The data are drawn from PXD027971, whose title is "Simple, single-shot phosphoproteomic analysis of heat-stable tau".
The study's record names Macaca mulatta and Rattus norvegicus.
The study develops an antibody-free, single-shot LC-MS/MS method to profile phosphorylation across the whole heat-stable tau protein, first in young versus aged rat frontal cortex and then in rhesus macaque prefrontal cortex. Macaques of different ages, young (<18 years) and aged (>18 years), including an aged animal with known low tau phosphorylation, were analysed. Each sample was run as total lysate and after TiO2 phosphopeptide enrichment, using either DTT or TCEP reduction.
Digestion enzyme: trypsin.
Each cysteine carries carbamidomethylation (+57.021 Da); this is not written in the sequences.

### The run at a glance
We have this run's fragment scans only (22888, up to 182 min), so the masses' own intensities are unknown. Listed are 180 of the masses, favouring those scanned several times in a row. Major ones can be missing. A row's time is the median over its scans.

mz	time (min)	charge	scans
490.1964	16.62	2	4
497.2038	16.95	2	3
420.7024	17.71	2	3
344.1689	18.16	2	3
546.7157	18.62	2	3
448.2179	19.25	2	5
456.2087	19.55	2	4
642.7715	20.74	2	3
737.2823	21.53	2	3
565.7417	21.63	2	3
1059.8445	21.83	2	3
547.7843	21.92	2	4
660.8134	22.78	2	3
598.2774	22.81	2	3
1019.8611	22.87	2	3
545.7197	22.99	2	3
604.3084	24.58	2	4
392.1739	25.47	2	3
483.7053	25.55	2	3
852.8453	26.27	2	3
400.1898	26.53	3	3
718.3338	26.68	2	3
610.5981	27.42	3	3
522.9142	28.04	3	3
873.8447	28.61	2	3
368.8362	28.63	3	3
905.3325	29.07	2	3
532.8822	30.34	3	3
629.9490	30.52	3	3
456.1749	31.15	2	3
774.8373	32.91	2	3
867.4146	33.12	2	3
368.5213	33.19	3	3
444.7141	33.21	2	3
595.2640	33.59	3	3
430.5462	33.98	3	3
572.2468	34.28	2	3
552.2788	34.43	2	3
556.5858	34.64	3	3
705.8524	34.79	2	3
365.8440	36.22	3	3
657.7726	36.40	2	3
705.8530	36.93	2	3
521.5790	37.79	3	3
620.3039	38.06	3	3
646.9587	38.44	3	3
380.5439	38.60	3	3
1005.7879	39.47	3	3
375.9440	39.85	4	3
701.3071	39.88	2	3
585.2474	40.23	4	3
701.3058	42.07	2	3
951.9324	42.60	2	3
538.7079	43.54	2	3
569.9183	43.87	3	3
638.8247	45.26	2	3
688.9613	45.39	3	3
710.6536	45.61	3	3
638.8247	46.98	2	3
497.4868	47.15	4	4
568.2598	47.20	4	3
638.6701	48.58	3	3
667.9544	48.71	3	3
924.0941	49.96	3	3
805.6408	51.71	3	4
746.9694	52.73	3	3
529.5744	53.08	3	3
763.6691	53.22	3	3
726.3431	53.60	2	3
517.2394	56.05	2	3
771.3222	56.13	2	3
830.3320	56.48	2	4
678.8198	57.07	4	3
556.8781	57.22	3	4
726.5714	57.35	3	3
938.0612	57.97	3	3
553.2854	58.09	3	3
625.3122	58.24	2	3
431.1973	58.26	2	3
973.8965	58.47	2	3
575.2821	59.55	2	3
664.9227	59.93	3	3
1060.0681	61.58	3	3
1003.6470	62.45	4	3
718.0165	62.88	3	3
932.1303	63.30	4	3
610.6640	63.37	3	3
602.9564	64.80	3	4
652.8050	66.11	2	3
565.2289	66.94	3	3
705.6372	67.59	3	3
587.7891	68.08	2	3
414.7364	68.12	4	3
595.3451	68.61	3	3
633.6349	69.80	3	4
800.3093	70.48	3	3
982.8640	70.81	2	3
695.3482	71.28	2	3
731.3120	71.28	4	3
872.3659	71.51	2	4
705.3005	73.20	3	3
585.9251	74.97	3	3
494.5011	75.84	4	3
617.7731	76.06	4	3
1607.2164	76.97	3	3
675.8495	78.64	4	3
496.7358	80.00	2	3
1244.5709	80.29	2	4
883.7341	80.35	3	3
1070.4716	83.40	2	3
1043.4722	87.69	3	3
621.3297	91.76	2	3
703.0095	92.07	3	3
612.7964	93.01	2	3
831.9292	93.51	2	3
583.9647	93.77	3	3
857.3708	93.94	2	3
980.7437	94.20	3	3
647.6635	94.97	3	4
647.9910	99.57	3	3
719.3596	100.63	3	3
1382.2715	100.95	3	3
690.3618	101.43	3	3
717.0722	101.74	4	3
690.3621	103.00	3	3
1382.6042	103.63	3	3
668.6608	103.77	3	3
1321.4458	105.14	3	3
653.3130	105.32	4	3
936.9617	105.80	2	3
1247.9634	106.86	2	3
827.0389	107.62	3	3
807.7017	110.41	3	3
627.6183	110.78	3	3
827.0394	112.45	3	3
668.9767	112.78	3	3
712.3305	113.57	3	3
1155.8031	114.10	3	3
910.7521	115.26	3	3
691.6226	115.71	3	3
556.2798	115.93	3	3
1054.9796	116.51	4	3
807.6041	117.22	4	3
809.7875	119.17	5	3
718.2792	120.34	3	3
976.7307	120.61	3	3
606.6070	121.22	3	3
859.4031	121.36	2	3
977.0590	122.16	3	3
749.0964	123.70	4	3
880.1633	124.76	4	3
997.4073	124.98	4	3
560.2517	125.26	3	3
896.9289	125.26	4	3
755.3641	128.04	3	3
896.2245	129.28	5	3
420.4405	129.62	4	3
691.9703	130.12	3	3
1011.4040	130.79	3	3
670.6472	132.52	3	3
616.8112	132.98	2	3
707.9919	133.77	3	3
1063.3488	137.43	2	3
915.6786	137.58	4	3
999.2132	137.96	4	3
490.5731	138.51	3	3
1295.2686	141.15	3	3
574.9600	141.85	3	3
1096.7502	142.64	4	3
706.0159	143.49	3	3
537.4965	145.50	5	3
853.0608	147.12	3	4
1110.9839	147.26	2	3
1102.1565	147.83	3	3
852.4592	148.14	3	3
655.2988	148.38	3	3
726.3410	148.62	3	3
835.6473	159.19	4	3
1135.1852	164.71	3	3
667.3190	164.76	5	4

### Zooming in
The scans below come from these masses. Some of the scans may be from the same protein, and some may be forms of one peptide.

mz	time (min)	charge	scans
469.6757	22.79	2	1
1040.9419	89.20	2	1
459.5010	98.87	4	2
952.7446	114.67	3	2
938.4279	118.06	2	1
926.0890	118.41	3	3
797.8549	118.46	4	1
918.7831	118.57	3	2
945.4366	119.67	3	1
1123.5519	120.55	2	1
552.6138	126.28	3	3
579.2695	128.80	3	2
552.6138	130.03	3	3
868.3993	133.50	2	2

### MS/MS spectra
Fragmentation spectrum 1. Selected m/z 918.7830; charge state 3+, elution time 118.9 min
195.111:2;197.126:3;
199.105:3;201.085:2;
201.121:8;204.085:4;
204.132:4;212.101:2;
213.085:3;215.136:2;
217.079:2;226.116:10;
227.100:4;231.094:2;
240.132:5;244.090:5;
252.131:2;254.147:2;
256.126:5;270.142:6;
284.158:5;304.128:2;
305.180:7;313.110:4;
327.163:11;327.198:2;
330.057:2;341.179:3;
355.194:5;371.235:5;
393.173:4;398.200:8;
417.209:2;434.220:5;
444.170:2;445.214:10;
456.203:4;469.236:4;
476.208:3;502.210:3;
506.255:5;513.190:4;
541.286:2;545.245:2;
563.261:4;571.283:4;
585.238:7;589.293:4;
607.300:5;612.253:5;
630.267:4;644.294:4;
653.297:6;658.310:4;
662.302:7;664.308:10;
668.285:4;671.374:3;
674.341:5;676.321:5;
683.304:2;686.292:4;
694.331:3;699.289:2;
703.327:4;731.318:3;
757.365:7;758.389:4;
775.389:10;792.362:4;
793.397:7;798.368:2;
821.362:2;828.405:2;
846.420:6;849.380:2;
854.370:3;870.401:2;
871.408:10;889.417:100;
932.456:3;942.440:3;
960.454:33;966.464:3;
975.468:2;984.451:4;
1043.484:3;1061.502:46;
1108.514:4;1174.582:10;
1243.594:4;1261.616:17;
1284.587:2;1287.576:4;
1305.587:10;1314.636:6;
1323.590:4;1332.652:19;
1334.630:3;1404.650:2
Suggested sequence: LSSFATSVAEDQSVASLTAPQTEETGK
Estimated probability: 0.99
Runners-up: none close
Fragment ions: 204.132 [y2+], 305.180 [y3+], 434.220 [y4+], 563.261 [y5+], 664.308 [y6+], 792.362 [y7+], 889.417 [y8+], 445.214 [y8++], 960.454 [y9+], 1061.502 [y10+], 1174.582 [y11+], 1261.616 [y12+], 1332.652 [y13+], 201.121 [b2+], 506.255 [b5+], 607.300 [b6+], 694.331 [b7+], 793.397 [b8+], 1108.514 [b11+], 1323.590 [b13+], 545.245 [y5-H2O+], 871.408 [y8-H2O+], 942.440 [y9-H2O+], 1043.484 [y10-H2O+], 1243.594 [y12-H2O+], 1314.636 [y13-H2O+], 658.310 [y13-NH3++], 270.142 [b3-H2O+], 417.209 [b4-H2O+], 589.293 [b6-H2O+], 676.321 [b7-H2O+], 775.389 [b8-H2O+], 846.420 [b9-H2O+], 975.468 [b10-H2O+], 1305.587 [b13-H2O+], 1404.650 [b14-H2O+], 197.126 [internal-LT-H2O], 201.085 [internal-AE], 213.085 [internal-TE-H2O], 215.136 [internal-LT], 226.116 [internal-PQ], 231.094 [internal-TE], 244.090 [internal-DQ], 327.163 [internal-PQT], 393.173 [internal-SSFA], 398.200 [internal-TAPQ], 444.170 [internal-AEDQ], 456.203 [internal-PQTE], 686.292 [internal-PQTEET]

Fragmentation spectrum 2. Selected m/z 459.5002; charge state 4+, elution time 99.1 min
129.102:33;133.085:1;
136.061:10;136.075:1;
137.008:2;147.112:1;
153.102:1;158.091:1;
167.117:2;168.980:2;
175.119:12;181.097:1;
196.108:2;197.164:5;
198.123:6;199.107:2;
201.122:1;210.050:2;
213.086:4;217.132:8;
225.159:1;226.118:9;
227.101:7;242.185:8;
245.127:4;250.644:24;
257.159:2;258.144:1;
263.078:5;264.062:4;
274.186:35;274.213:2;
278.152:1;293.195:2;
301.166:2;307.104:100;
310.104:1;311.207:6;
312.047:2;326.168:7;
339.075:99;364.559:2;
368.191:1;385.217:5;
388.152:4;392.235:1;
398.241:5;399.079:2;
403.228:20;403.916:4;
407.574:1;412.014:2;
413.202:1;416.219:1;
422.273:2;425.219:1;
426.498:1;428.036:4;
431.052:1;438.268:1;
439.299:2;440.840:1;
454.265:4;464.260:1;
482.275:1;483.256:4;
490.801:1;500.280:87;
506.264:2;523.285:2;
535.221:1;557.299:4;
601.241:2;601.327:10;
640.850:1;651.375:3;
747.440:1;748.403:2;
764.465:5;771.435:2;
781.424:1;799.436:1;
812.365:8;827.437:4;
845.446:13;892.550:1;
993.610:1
Suggested sequence: KLS(ph)KPDLKPFTPEVR
Estimated probability: 0.50
Runners-up: KIS(ph)KPDLKPFTPEVR, 0.50
Mass alone cannot separate the I and L versions.
Fragment ions (first sequence): 175.119 [y1+], 274.186 [y2+], 403.228 [y3+], 500.280 [y4+], 250.644 [y4++], 601.327 [y5+], 301.166 [y5++], 845.446 [y7+], 242.185 [b2+], 158.091 [y1-NH3+], 257.159 [y2-NH3+], 385.217 [y3-H2O+], 482.275 [y4-H2O+], 483.256 [y4-NH3+], 827.437 [y7-H2O+], 640.850 [y11-H2O++], 225.159 [b2-NH3+], 311.207 [b3-H3PO4+], 439.299 [b4-H3PO4+], 651.375 [b6-H3PO4+], 764.465 [b7-H3PO4+], 892.550 [b8-H3PO4+], 326.168 [internal-PDL], 454.265 [internal-KPDL]

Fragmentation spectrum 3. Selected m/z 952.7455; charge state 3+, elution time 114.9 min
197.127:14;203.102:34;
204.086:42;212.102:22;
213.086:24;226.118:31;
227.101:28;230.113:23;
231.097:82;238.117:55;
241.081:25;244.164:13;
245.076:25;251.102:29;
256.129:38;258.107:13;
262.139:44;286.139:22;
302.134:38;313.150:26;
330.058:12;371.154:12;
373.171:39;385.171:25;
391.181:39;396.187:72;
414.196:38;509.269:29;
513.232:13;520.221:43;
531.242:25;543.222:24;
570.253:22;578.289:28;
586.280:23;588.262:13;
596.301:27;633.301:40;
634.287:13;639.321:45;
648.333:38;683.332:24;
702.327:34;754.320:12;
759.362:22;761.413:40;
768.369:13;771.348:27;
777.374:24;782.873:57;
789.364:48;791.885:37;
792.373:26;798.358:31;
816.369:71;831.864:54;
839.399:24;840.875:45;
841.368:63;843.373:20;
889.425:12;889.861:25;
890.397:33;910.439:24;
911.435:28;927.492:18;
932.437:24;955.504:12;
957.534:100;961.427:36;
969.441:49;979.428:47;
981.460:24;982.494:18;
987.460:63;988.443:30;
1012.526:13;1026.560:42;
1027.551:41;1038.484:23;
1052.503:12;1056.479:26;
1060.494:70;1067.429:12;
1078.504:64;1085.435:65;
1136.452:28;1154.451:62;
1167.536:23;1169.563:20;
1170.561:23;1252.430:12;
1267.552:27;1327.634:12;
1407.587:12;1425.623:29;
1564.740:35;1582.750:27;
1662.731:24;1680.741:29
Suggested sequence: TEATQGLDYVPSAGTIS(ph)PTSS(ph)LEEDK
Estimated probability: 0.85
Runners-up: TEATQGLDYVPSAGTIS(ph)PTS(ph)SLEEDK, 0.10
The fragments leave the site open.
Fragment ions (first sequence): 262.139 [y2+], 391.181 [y3+], 520.221 [y4+], 633.301 [y5+], 1085.435 [y9+], 543.222 [y9++], 1252.430 [y10+], 889.861 [y16++], 231.097 [b2+], 302.134 [b3+], 531.242 [b5+], 588.262 [b6+], 816.369 [b8+], 979.428 [b9+], 1078.504 [b10+], 373.171 [y3-H2O+], 702.327 [y6-H3PO4+], 789.364 [y7-H3PO4+], 890.397 [y8-H3PO4+], 987.460 [y9-H3PO4+], 1067.429 [y9-H2O+], 1154.451 [y10-H3PO4+], 1267.552 [y11-H3PO4+], 1425.623 [y13-H3PO4+], 1680.741 [y16-H3PO4+], 840.875 [y16-H3PO4++], 213.086 [b2-H2O+], 385.171 [b4-H2O+], 513.232 [b5-H2O+], 570.253 [b6-H2O+], 683.332 [b7-H2O+], 798.358 [b8-H2O+], 961.427 [b9-H2O+], 1060.494 [b10-H2O+], 203.102 [a2+], 197.127 [internal-VP], 212.102 [internal-TQ-H2O], 230.113 [internal-TQ], 238.117 [internal-PSA-H2O], 245.076 [internal-ED], 256.129 [internal-PSA], 286.139 [internal-GLD], 313.150 [internal-PSAG], 414.196 [internal-QGLD]

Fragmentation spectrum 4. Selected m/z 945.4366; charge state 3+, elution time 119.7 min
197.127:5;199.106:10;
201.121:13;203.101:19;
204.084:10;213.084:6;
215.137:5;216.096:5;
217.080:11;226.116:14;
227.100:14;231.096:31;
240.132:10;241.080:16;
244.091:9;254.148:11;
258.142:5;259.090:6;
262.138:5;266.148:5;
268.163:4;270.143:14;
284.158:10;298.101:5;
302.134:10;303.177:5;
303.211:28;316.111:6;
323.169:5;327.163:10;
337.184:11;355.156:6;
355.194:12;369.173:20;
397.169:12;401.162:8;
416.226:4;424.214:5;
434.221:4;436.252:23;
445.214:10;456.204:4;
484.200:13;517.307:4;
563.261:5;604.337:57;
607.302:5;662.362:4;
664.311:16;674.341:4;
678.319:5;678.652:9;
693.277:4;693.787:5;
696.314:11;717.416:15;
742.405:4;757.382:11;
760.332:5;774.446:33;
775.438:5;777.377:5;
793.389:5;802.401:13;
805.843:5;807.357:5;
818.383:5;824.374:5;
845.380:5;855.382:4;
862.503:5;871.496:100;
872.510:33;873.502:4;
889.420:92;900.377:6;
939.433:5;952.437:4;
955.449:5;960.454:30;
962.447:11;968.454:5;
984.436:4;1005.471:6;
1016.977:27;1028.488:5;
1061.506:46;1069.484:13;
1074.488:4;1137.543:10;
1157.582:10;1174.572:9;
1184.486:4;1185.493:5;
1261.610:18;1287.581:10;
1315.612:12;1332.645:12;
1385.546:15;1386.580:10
Suggested sequence: LSSFATS(ph)VAEDQSVASLTAPQTEETGK
Estimated probability: 0.45
Runners-up: LSSFATSVAEDQS(ph)VASLTAPQTEETGK, 0.35; LSS(ph)FATSVAEDQSVASLTAPQTEETGK, 0.05
The fragments leave the site open.
Fragment ions (first sequence): 434.221 [y4+], 563.261 [y5+], 664.311 [y6+], 889.420 [y8+], 445.214 [y8++], 960.454 [y9+], 1061.506 [y10+], 1174.572 [y11+], 1261.610 [y12+], 1332.645 [y13+], 201.121 [b2+], 607.302 [b6+], 1315.612 [y13-NH3+], 270.143 [b3-H2O+], 1385.546 [b13-H2O+], 939.433 [prec-H2O+++], 240.132 [internal-SVA-H2O], 258.142 [internal-SVA], 298.101 [internal-AED-H2O], 316.111 [internal-AED], 327.163 [internal-PQT], 456.204 [internal-PQTE]

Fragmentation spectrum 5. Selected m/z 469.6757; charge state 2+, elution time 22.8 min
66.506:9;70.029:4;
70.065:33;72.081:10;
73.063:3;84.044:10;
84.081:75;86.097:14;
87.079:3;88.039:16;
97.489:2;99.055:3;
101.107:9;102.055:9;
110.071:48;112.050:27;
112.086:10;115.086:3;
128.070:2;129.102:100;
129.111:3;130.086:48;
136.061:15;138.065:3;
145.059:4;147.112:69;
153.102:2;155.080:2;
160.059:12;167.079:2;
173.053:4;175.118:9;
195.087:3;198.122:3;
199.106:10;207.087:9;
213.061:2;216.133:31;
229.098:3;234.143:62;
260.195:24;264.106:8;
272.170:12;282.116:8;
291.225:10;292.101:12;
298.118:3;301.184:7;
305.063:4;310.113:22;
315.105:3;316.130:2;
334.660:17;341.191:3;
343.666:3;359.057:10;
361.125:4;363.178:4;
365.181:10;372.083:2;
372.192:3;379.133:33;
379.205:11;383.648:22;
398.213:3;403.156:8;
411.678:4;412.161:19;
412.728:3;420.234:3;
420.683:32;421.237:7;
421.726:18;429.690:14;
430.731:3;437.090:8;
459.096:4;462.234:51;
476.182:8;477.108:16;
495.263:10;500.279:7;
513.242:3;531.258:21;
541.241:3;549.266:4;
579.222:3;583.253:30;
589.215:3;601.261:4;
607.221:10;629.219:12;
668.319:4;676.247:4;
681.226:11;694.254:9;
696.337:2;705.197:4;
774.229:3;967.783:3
Suggested sequence: DGHS(ph)PMSK
Estimated probability: 0.99
Runners-up: none close
Fragment ions: 147.112 [y1+], 234.143 [y2+], 365.181 [y3+], 462.234 [y4+], 383.648 [y6++], 412.161 [y7++], 173.053 [b2+], 310.113 [b3+], 477.108 [b4+], 705.197 [b6+], 129.102 [y1-H2O+], 130.086 [y1-NH3+], 216.133 [y2-H2O+], 531.258 [y5-H3PO4+], 668.319 [y6-H3PO4+], 334.660 [y6-H3PO4++], 363.178 [y7-H3PO4++], 403.156 [y7-H2O++], 292.101 [b3-H2O+], 379.133 [b4-H3PO4+], 459.096 [b4-H2O+], 476.182 [b5-H3PO4+], 607.221 [b6-H3PO4+], 694.254 [b7-H3PO4+], 774.229 [b7-H2O+], 88.039 [a1+], 145.059 [a2+], 282.116 [a3+], 420.683 [prec-H3PO4++], 195.087 [internal-GH], 229.098 [internal-PM], 298.118 [internal-PMS-H2O], 305.063 [internal-HS(ph)], 316.130 [internal-PMS], 70.065 [imm. P], 84.081 [imm. K-NH3], 101.107 [imm. K], 110.071 [imm. H]

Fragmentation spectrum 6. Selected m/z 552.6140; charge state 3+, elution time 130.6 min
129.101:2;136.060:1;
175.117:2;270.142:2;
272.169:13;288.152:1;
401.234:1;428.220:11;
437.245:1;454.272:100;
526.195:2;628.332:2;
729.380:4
Suggested sequence: SSLLLDTVTSIPS(ph)SR
Estimated probability: 0.45
Runners-up: SSLLLDTVTSIPSS(ph)R, 0.40
The fragments leave the site open.
Fragment ions (first sequence): 175.117 [y1+], 526.195 [y4+], 288.152 [b3+], 401.234 [b4+], 428.220 [y4-H3PO4+], 628.332 [y6-H3PO4+], 729.380 [y7-H3PO4+], 270.142 [b3-H2O+]

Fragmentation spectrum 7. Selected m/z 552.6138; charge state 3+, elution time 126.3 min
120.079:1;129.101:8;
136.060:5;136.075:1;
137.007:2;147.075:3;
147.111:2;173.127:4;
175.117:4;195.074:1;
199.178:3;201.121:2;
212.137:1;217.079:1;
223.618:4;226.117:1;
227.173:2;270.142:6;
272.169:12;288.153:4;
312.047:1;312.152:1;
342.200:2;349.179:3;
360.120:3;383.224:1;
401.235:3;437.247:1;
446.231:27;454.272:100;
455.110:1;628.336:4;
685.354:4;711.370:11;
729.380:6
Suggested sequence: SSLLLDTVTS(ph)IPSSR
Estimated probability: 0.85
Runners-up: SSLLLDTVT(ph)SIPSSR, 0.10
The fragments leave the site open.
Fragment ions (first sequence): 175.117 [y1+], 349.179 [y3+], 446.231 [y4+], 223.618 [y4++], 288.153 [b3+], 401.235 [b4+], 628.336 [y6-H3PO4+], 729.380 [y7-H3PO4+], 270.142 [b3-H2O+], 383.224 [b4-H2O+], 147.075 [a2+], 342.200 [internal-LLD]

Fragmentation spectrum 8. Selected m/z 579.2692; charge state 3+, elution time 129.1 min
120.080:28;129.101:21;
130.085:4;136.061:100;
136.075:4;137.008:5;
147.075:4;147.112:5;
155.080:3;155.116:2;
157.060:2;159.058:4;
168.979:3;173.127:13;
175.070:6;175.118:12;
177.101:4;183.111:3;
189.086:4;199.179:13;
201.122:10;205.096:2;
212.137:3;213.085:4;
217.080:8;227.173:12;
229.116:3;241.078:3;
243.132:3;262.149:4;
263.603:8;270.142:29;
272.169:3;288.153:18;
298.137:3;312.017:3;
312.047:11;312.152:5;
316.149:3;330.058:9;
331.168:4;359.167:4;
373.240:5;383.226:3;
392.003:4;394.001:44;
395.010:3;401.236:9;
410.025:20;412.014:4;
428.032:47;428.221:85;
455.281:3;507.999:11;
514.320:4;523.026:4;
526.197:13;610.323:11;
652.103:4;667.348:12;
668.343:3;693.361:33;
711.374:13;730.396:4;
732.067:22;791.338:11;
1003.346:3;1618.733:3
Relative to scan 7, the neutral mass is about 79.97 Da heavier. The peaks in common include scan 7's b3+, b4+ and y1+. Moved by the same mass, divided by the ion's charge: that scan's y4+ to 526.197, y4++ to 263.603.
Suggested sequence: SSLLLDTVT(ph)SIPS(ph)SR
Estimated probability: 0.65
Runners-up: SSLLLDTVTS(ph)IPS(ph)SR, 0.20; SSLLLDT(ph)VTSIPS(ph)SR, 0.05
The fragments leave the site open.
Fragment ions (first sequence): 175.118 [y1+], 262.149 [y2+], 526.197 [y4+], 263.603 [y4++], 175.070 [b2+], 288.153 [b3+], 401.236 [b4+], 514.320 [b5+], 730.396 [b7+], 331.168 [y3-H3PO4+], 428.221 [y4-H3PO4+], 157.060 [b2-H2O+], 270.142 [b3-H2O+], 383.226 [b4-H2O+], 147.075 [a2+], 373.240 [a4+], 298.137 [internal-DTV-H2O], 316.149 [internal-DTV], 455.281 [internal-LLLD]

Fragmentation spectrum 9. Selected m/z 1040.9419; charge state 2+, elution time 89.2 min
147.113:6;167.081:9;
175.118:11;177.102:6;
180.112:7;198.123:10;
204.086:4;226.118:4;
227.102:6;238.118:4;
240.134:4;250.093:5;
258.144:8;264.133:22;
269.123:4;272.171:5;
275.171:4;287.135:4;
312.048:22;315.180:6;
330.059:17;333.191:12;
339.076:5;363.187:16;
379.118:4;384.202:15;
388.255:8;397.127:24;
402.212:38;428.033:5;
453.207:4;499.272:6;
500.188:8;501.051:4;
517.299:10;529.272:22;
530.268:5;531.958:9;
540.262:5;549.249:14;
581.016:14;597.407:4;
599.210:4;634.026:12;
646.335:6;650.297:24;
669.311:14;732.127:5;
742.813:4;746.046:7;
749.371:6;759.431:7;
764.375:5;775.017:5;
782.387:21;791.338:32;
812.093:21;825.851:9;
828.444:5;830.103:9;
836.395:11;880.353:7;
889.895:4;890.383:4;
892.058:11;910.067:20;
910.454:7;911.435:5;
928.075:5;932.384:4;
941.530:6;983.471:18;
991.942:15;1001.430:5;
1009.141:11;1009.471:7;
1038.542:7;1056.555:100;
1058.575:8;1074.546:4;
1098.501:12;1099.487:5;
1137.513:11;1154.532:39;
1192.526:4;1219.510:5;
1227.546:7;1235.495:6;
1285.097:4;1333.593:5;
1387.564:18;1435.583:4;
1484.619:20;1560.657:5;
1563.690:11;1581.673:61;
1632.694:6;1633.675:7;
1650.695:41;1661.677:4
Suggested sequence: GFKS(ph)PPCEDFSVTGESEK
Estimated probability: 0.90
Runners-up: none close
Fragment ions: 147.113 [y1+], 363.187 [y3+], 549.249 [y5+], 650.297 [y6+], 749.371 [y7+], 836.395 [y8+], 983.471 [y9+], 1098.501 [y10+], 1227.546 [y11+], 1387.564 [y12+], 1484.619 [y13+], 742.813 [y13++], 1581.673 [y14+], 791.338 [y14++], 333.191 [b3+], 500.188 [b4+], 258.144 [y2-H2O+], 1650.695 [y15-H3PO4+], 825.851 [y15-H3PO4++], 889.895 [y16-H3PO4++], 315.180 [b3-H2O+], 402.212 [b4-H3PO4+], 499.272 [b5-H3PO4+], 1333.593 [b12-H3PO4+], 177.102 [a2+], 991.942 [prec-H3PO4++], 599.210 [internal-PPCED]

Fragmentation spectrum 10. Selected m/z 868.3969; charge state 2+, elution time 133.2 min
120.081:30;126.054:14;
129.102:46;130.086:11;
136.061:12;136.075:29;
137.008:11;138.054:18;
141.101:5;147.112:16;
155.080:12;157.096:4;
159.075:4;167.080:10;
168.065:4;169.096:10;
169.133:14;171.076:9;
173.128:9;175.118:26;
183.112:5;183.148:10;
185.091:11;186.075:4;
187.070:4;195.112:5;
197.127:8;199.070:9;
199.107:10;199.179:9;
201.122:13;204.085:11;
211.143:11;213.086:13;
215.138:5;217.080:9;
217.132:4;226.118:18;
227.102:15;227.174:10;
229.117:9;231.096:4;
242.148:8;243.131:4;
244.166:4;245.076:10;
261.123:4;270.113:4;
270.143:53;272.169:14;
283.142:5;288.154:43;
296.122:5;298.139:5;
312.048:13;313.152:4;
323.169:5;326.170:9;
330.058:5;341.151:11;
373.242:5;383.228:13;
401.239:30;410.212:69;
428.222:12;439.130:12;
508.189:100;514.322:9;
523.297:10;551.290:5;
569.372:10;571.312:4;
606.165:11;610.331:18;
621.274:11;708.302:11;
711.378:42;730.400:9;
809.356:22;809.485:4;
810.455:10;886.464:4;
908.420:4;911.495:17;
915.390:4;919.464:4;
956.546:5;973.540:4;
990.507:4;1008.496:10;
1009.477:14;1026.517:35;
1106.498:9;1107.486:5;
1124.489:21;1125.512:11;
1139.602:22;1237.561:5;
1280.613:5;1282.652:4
Against scan 7, this peptide measures about 79.96 Da heavier. Recurring here: scan 7's b3+, b4+ and y1+.
Suggested sequence: SSLLLDTVTSIPS(ph)S(ph)R
Estimated probability: 0.98
Runners-up: none close
Fragment ions: 175.118 [y1+], 606.165 [y4+], 288.154 [b3+], 401.239 [b4+], 514.322 [b5+], 730.400 [b7+], 508.189 [y4-H3PO4+], 621.274 [y5-H3PO4+], 708.302 [y6-H3PO4+], 809.356 [y7-H3PO4+], 908.420 [y8-H3PO4+], 1009.477 [y9-H3PO4+], 1124.489 [y10-H3PO4+], 270.143 [b3-H2O+], 383.228 [b4-H2O+], 373.242 [a4+]

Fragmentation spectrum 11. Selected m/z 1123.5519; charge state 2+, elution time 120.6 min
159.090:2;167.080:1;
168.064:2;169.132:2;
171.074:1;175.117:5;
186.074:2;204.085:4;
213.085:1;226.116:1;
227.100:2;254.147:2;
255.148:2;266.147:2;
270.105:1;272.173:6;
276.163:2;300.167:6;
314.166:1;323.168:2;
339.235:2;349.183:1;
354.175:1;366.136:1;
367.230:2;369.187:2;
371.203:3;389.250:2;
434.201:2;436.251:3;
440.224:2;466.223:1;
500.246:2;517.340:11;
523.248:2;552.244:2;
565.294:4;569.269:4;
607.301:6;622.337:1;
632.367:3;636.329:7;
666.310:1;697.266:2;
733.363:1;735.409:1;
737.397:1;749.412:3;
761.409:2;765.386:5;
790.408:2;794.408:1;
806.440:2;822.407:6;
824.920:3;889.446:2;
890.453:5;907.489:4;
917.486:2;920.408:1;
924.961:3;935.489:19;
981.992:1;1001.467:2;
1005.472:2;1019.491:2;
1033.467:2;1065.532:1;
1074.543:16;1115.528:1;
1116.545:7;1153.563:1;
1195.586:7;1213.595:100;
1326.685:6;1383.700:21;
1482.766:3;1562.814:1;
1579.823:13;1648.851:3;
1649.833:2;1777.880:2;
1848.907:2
Suggested sequence: WLAES(ph)PVGLPPEEEDKLTR
Estimated probability: 0.90
Runners-up: none close
Fragment ions: 175.117 [y1+], 276.163 [y2+], 389.250 [y3+], 517.340 [y4+], 632.367 [y5+], 761.409 [y6+], 890.453 [y7+], 1019.491 [y8+], 1116.545 [y9+], 1213.595 [y10+], 607.301 [y10++], 1326.685 [y11+], 1383.700 [y12+], 1482.766 [y13+], 1579.823 [y14+], 790.408 [y14++], 300.167 [b2+], 371.203 [b3+], 500.246 [b4+], 1033.467 [b9+], 1195.586 [y10-H2O+], 1648.851 [y15-H3PO4+], 824.920 [y15-H3PO4++], 1777.880 [y16-H3PO4+], 889.446 [y16-H3PO4++], 1848.907 [y17-H3PO4+], 924.961 [y17-H3PO4++], 569.269 [b5-H3PO4+], 765.386 [b7-H3PO4+], 822.407 [b8-H3PO4+], 935.489 [b9-H3PO4+], 920.408 [b16-H2O++], 272.173 [a2+], 1005.472 [a9+], 1074.543 [prec-H3PO4++], 227.100 [internal-PE], 254.147 [internal-PVG], 314.166 [internal-LAE], 367.230 [internal-PVGL], 697.266 [internal-PPEEED], 159.090 [imm. W]

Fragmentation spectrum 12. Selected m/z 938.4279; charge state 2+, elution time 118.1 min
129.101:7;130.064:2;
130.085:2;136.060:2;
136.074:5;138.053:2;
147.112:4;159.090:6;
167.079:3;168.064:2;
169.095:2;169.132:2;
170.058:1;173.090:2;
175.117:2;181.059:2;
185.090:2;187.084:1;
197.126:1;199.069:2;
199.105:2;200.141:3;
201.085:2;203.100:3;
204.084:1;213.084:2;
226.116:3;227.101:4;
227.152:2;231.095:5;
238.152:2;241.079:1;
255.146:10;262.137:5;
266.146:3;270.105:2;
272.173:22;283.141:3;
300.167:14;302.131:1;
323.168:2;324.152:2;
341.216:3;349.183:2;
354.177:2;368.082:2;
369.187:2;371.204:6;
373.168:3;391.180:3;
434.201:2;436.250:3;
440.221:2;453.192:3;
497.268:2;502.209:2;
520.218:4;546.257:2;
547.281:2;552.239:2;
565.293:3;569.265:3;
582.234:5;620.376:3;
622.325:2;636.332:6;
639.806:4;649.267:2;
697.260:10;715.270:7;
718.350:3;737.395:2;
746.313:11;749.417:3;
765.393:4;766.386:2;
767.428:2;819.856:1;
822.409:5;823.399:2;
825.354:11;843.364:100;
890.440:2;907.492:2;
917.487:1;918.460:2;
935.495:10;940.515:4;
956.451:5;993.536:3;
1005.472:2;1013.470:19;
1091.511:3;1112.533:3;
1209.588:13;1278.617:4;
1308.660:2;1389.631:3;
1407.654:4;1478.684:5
Against scan 11, the neutral mass is about 370.25 Da lighter. Recurring here: scan 11's b2+ and b3+. Shifted by that mass: scan 11's y7+ to 520.218 (y4+ here), y9+ to 746.313 (y6+ here), y10+ to 843.364 (y7+ here), y11+ to 956.451 (y8+ here), y12+ to 1013.470 (y9+ here).
Suggested sequence: WLAES(ph)PVGLPPEEEDK
Estimated probability: 0.99
Runners-up: none close
Fragment ions: 147.112 [y1+], 262.137 [y2+], 391.180 [y3+], 520.218 [y4+], 649.267 [y5+], 746.313 [y6+], 843.364 [y7+], 956.451 [y8+], 1013.470 [y9+], 1112.533 [y10+], 1209.588 [y11+], 300.167 [b2+], 371.204 [b3+], 129.101 [y1-H2O+], 130.085 [y1-NH3+], 373.168 [y3-H2O+], 502.209 [y4-H2O+], 825.354 [y7-H2O+], 1278.617 [y12-H3PO4+], 639.806 [y12-H3PO4++], 1407.654 [y13-H3PO4+], 1478.684 [y14-H3PO4+], 569.265 [b5-H3PO4+], 765.393 [b7-H3PO4+], 822.409 [b8-H3PO4+], 935.495 [b9-H3PO4+], 272.173 [a2+], 169.132 [internal-PV-CO], 173.090 [internal-AE-CO], 197.126 [internal-PV], 199.105 [internal-PE-CO], 201.085 [internal-AE], 227.101 [internal-PE], 324.152 [internal-PPE], 368.082 [internal-AES(ph)], 453.192 [internal-PPEE], 582.234 [internal-PPEEE], 697.260 [internal-PPEEED], 159.090 [imm. W]

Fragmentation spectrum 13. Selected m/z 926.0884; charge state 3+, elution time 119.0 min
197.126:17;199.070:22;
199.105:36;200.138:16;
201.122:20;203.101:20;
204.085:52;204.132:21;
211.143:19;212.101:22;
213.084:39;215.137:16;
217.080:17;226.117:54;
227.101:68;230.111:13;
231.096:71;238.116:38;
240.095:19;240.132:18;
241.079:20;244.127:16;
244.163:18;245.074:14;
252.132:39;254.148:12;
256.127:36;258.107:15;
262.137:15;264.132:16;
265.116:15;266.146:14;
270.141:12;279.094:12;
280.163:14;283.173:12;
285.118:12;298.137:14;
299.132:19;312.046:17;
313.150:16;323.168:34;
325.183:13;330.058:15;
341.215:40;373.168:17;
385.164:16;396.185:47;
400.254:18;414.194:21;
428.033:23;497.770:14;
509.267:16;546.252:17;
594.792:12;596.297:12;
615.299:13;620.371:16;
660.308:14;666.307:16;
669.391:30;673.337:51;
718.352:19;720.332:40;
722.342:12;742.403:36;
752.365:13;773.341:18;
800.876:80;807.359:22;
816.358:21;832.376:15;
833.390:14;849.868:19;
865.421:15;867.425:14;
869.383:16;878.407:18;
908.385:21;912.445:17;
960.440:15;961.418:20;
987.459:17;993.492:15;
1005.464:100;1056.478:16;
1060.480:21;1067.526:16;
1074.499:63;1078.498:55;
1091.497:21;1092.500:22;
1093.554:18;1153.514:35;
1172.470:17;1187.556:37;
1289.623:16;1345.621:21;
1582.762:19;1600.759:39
Against scan 3, the neutral mass is about 79.97 Da lighter. Recurring here: scan 3's b2+, b8+, b10+ and y2+. Shifted by that mass, divided by the ion's charge: scan 3's y9+ to 1005.464, y10+ to 1172.470, y16++ to 849.868.
Suggested sequence: TEATQGLDYVPSAGTIS(ph)PTSSLEEDK
Estimated probability: 0.90
Runners-up: none close
Fragment ions: 262.137 [y2+], 720.332 [y6+], 807.359 [y7+], 1005.464 [y9+], 1172.470 [y10+], 849.868 [y16++], 231.096 [b2+], 816.358 [b8+], 1078.498 [b10+], 244.127 [y2-H2O+], 373.168 [y3-H2O+], 615.299 [y5-H2O+], 987.459 [y9-H2O+], 1074.499 [y10-H3PO4+], 1187.556 [y11-H3PO4+], 1345.621 [y13-H3PO4+], 752.365 [y15-H3PO4++], 1600.759 [y16-H3PO4+], 800.876 [y16-H3PO4++], 213.084 [b2-H2O+], 385.164 [b4-H2O+], 961.418 [b9-H2O+], 1060.480 [b10-H2O+], 203.101 [a2+], 212.101 [internal-AGT-H2O], 230.111 [internal-AGT], 238.116 [internal-PSA-H2O], 256.127 [internal-PSA], 313.150 [internal-PSAG], 414.194 [internal-QGLD]

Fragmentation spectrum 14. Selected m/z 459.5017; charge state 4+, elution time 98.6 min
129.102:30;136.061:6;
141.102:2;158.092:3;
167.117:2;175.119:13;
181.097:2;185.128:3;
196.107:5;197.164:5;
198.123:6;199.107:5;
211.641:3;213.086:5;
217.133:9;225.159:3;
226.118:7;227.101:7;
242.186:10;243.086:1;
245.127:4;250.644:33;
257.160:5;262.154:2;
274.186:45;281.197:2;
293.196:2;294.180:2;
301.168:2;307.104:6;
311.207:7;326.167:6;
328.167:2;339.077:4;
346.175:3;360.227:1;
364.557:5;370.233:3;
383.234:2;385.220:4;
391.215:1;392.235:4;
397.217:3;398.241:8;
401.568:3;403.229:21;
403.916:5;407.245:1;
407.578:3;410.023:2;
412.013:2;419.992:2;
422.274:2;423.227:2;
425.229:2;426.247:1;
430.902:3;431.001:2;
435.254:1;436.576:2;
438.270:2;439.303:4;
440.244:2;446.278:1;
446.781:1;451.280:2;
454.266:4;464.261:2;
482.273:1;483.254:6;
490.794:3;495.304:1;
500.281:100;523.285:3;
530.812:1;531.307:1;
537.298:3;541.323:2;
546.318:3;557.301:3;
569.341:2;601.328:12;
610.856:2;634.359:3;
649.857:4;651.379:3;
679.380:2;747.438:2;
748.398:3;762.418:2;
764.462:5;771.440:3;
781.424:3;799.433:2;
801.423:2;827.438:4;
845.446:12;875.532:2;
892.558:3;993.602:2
Suggested sequence: KLS(ph)KPDLKPFTPEVR
Estimated probability: 0.50
Runners-up: KIS(ph)KPDLKPFTPEVR, 0.50
Mass alone cannot separate the I and L versions.
Fragment ions (first sequence): 175.119 [y1+], 274.186 [y2+], 403.229 [y3+], 500.281 [y4+], 250.644 [y4++], 601.328 [y5+], 301.168 [y5++], 748.398 [y6+], 845.446 [y7+], 423.227 [y7++], 649.857 [y11++], 242.186 [b2+], 158.092 [y1-NH3+], 257.160 [y2-NH3+], 385.220 [y3-H2O+], 482.273 [y4-H2O+], 483.254 [y4-NH3+], 827.438 [y7-H2O+], 225.159 [b2-NH3+], 311.207 [b3-H3PO4+], 439.303 [b4-H3PO4+], 651.379 [b6-H3PO4+], 764.462 [b7-H3PO4+], 892.558 [b8-H3PO4+], 446.781 [b8-H3PO4++], 495.304 [b9-H3PO4++], 181.097 [internal-TP-H2O], 199.107 [internal-TP], 213.086 [internal-PD], 217.133 [internal-PF-CO], 227.101 [internal-PE], 245.127 [internal-PF], 346.175 [internal-PFT], 454.266 [internal-KPDL]

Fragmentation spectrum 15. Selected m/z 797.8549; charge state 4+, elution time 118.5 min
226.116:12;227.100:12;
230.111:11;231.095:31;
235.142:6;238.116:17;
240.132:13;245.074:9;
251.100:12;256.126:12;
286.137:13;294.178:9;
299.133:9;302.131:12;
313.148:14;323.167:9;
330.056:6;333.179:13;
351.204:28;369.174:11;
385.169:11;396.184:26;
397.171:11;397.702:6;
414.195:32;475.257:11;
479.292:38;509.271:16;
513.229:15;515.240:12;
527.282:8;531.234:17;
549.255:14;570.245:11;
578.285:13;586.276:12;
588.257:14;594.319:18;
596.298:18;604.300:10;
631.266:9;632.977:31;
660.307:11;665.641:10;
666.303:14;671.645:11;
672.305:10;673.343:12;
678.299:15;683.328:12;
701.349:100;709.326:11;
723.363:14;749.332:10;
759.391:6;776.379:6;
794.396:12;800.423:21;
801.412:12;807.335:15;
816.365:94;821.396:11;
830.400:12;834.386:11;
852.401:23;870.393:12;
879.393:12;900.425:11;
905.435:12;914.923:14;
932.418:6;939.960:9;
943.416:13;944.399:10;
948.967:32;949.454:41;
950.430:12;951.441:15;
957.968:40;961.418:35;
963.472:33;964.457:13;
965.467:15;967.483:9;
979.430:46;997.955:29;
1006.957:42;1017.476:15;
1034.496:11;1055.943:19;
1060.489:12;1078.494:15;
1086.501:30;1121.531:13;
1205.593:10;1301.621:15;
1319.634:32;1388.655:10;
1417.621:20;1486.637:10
Relative to scan 3, this peptide measures about 332.18 Da heavier. The peaks in common include that scan's b2+, b3+, b5+, b6+, b8+, b9+ and b10+. Shifted by that mass, divided by the ion's charge: that scan's y2+ to 594.319 (y5+ here), y3+ to 723.363 (y6+ here), y4+ to 852.401 (y7+ here), y9+ to 1417.621 (y12+ here), y16++ to 1055.943 (y19++ here).
Suggested sequence: TEATQGLDYVPSAGTIS(ph)PTSS(ph)LEEDKGFK
Estimated probability: 0.60
Runners-up: TEATQGLDYVPSAGTIS(ph)PTS(ph)SLEEDKGFK, 0.25; TEATQGLDYVPSAGT(ph)ISPTSS(ph)LEEDKGFK, 0.05
The fragments leave the site open.
Fragment ions (first sequence): 294.178 [y2+], 351.204 [y3+], 479.292 [y4+], 594.319 [y5+], 723.363 [y6+], 852.401 [y7+], 1417.621 [y12+], 1055.943 [y19++], 231.095 [b2+], 302.131 [b3+], 531.234 [b5+], 588.257 [b6+], 701.349 [b7+], 816.365 [b8+], 979.430 [b9+], 1078.494 [b10+], 834.386 [y7-H2O+], 1034.496 [y9-H3PO4+], 1121.531 [y10-H3PO4+], 1319.634 [y12-H3PO4+], 1486.637 [y13-H3PO4+], 879.393 [y16-H3PO4++], 914.923 [y17-H3PO4++], 1006.957 [y19-H3PO4++], 385.169 [b4-H2O+], 513.229 [b5-H2O+], 570.245 [b6-H2O+], 683.328 [b7-H2O+], 961.418 [b9-H2O+], 1060.489 [b10-H2O+], 673.343 [a7+], 230.111 [internal-TQ], 238.116 [internal-PSA-H2O], 245.074 [internal-ED], 256.126 [internal-PSA], 286.137 [internal-GLD], 313.148 [internal-PSAG], 414.195 [internal-QGLD]

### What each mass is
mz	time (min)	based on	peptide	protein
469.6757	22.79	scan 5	DGHS(ph)PMSK	Microtubule associated protein 1A (G7MX09)
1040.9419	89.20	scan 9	GFKS(ph)PPCEDFSVTGESEK	Microtubule associated protein 1A (G7MX09)
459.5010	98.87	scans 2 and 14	KLS(ph)KPDLKPFTPEVR (I or L uncertain)	Microtubule associated protein 1A (G7MX09)
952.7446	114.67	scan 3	TEATQGLDYVPSAGTIS(ph)PTSS(ph)LEEDK (site uncertain)	Microtubule associated protein 1A (G7MX09)
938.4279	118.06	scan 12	WLAES(ph)PVGLPPEEEDK	Microtubule associated protein 1A (G7MX09)
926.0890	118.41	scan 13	TEATQGLDYVPSAGTIS(ph)PTSSLEEDK	Microtubule associated protein 1A (G7MX09)
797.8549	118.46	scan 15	TEATQGLDYVPSAGTIS(ph)PTSS(ph)LEEDKGFK (site uncertain)	Microtubule associated protein 1A (G7MX09)
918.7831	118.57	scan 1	LSSFATSVAEDQSVASLTAPQTEETGK	Microtubule associated protein 1A (G7MX09)
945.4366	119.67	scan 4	LSSFATS(ph)VAEDQSVASLTAPQTEETGK (site uncertain)	Microtubule associated protein 1A (G7MX09)
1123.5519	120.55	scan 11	WLAES(ph)PVGLPPEEEDKLTR	Microtubule associated protein 1A (G7MX09)
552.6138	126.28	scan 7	SSLLLDTVTS(ph)IPSSR (site uncertain)	Microtubule associated protein 1A (G7MX09)
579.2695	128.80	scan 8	SSLLLDTVT(ph)SIPS(ph)SR (site uncertain)	Microtubule associated protein 1A (G7MX09)
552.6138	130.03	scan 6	SSLLLDTVTSIPS(ph)SR (site uncertain)	Microtubule associated protein 1A (G7MX09)
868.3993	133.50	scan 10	SSLLLDTVTSIPS(ph)S(ph)R	Microtubule associated protein 1A (G7MX09)

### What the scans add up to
- Scans 1, 2, 3, 4, 5, 6, 7, 8, 9, 10, 11, 12, 13, 14 and 15: 9 peptides of Microtubule associated protein 1A (EGK_17426, G7MX09, Macaca mulatta). These scans cover residues 696-710, 1076-1161, 2053-2071 and 2850-2857 of its 2992 residues.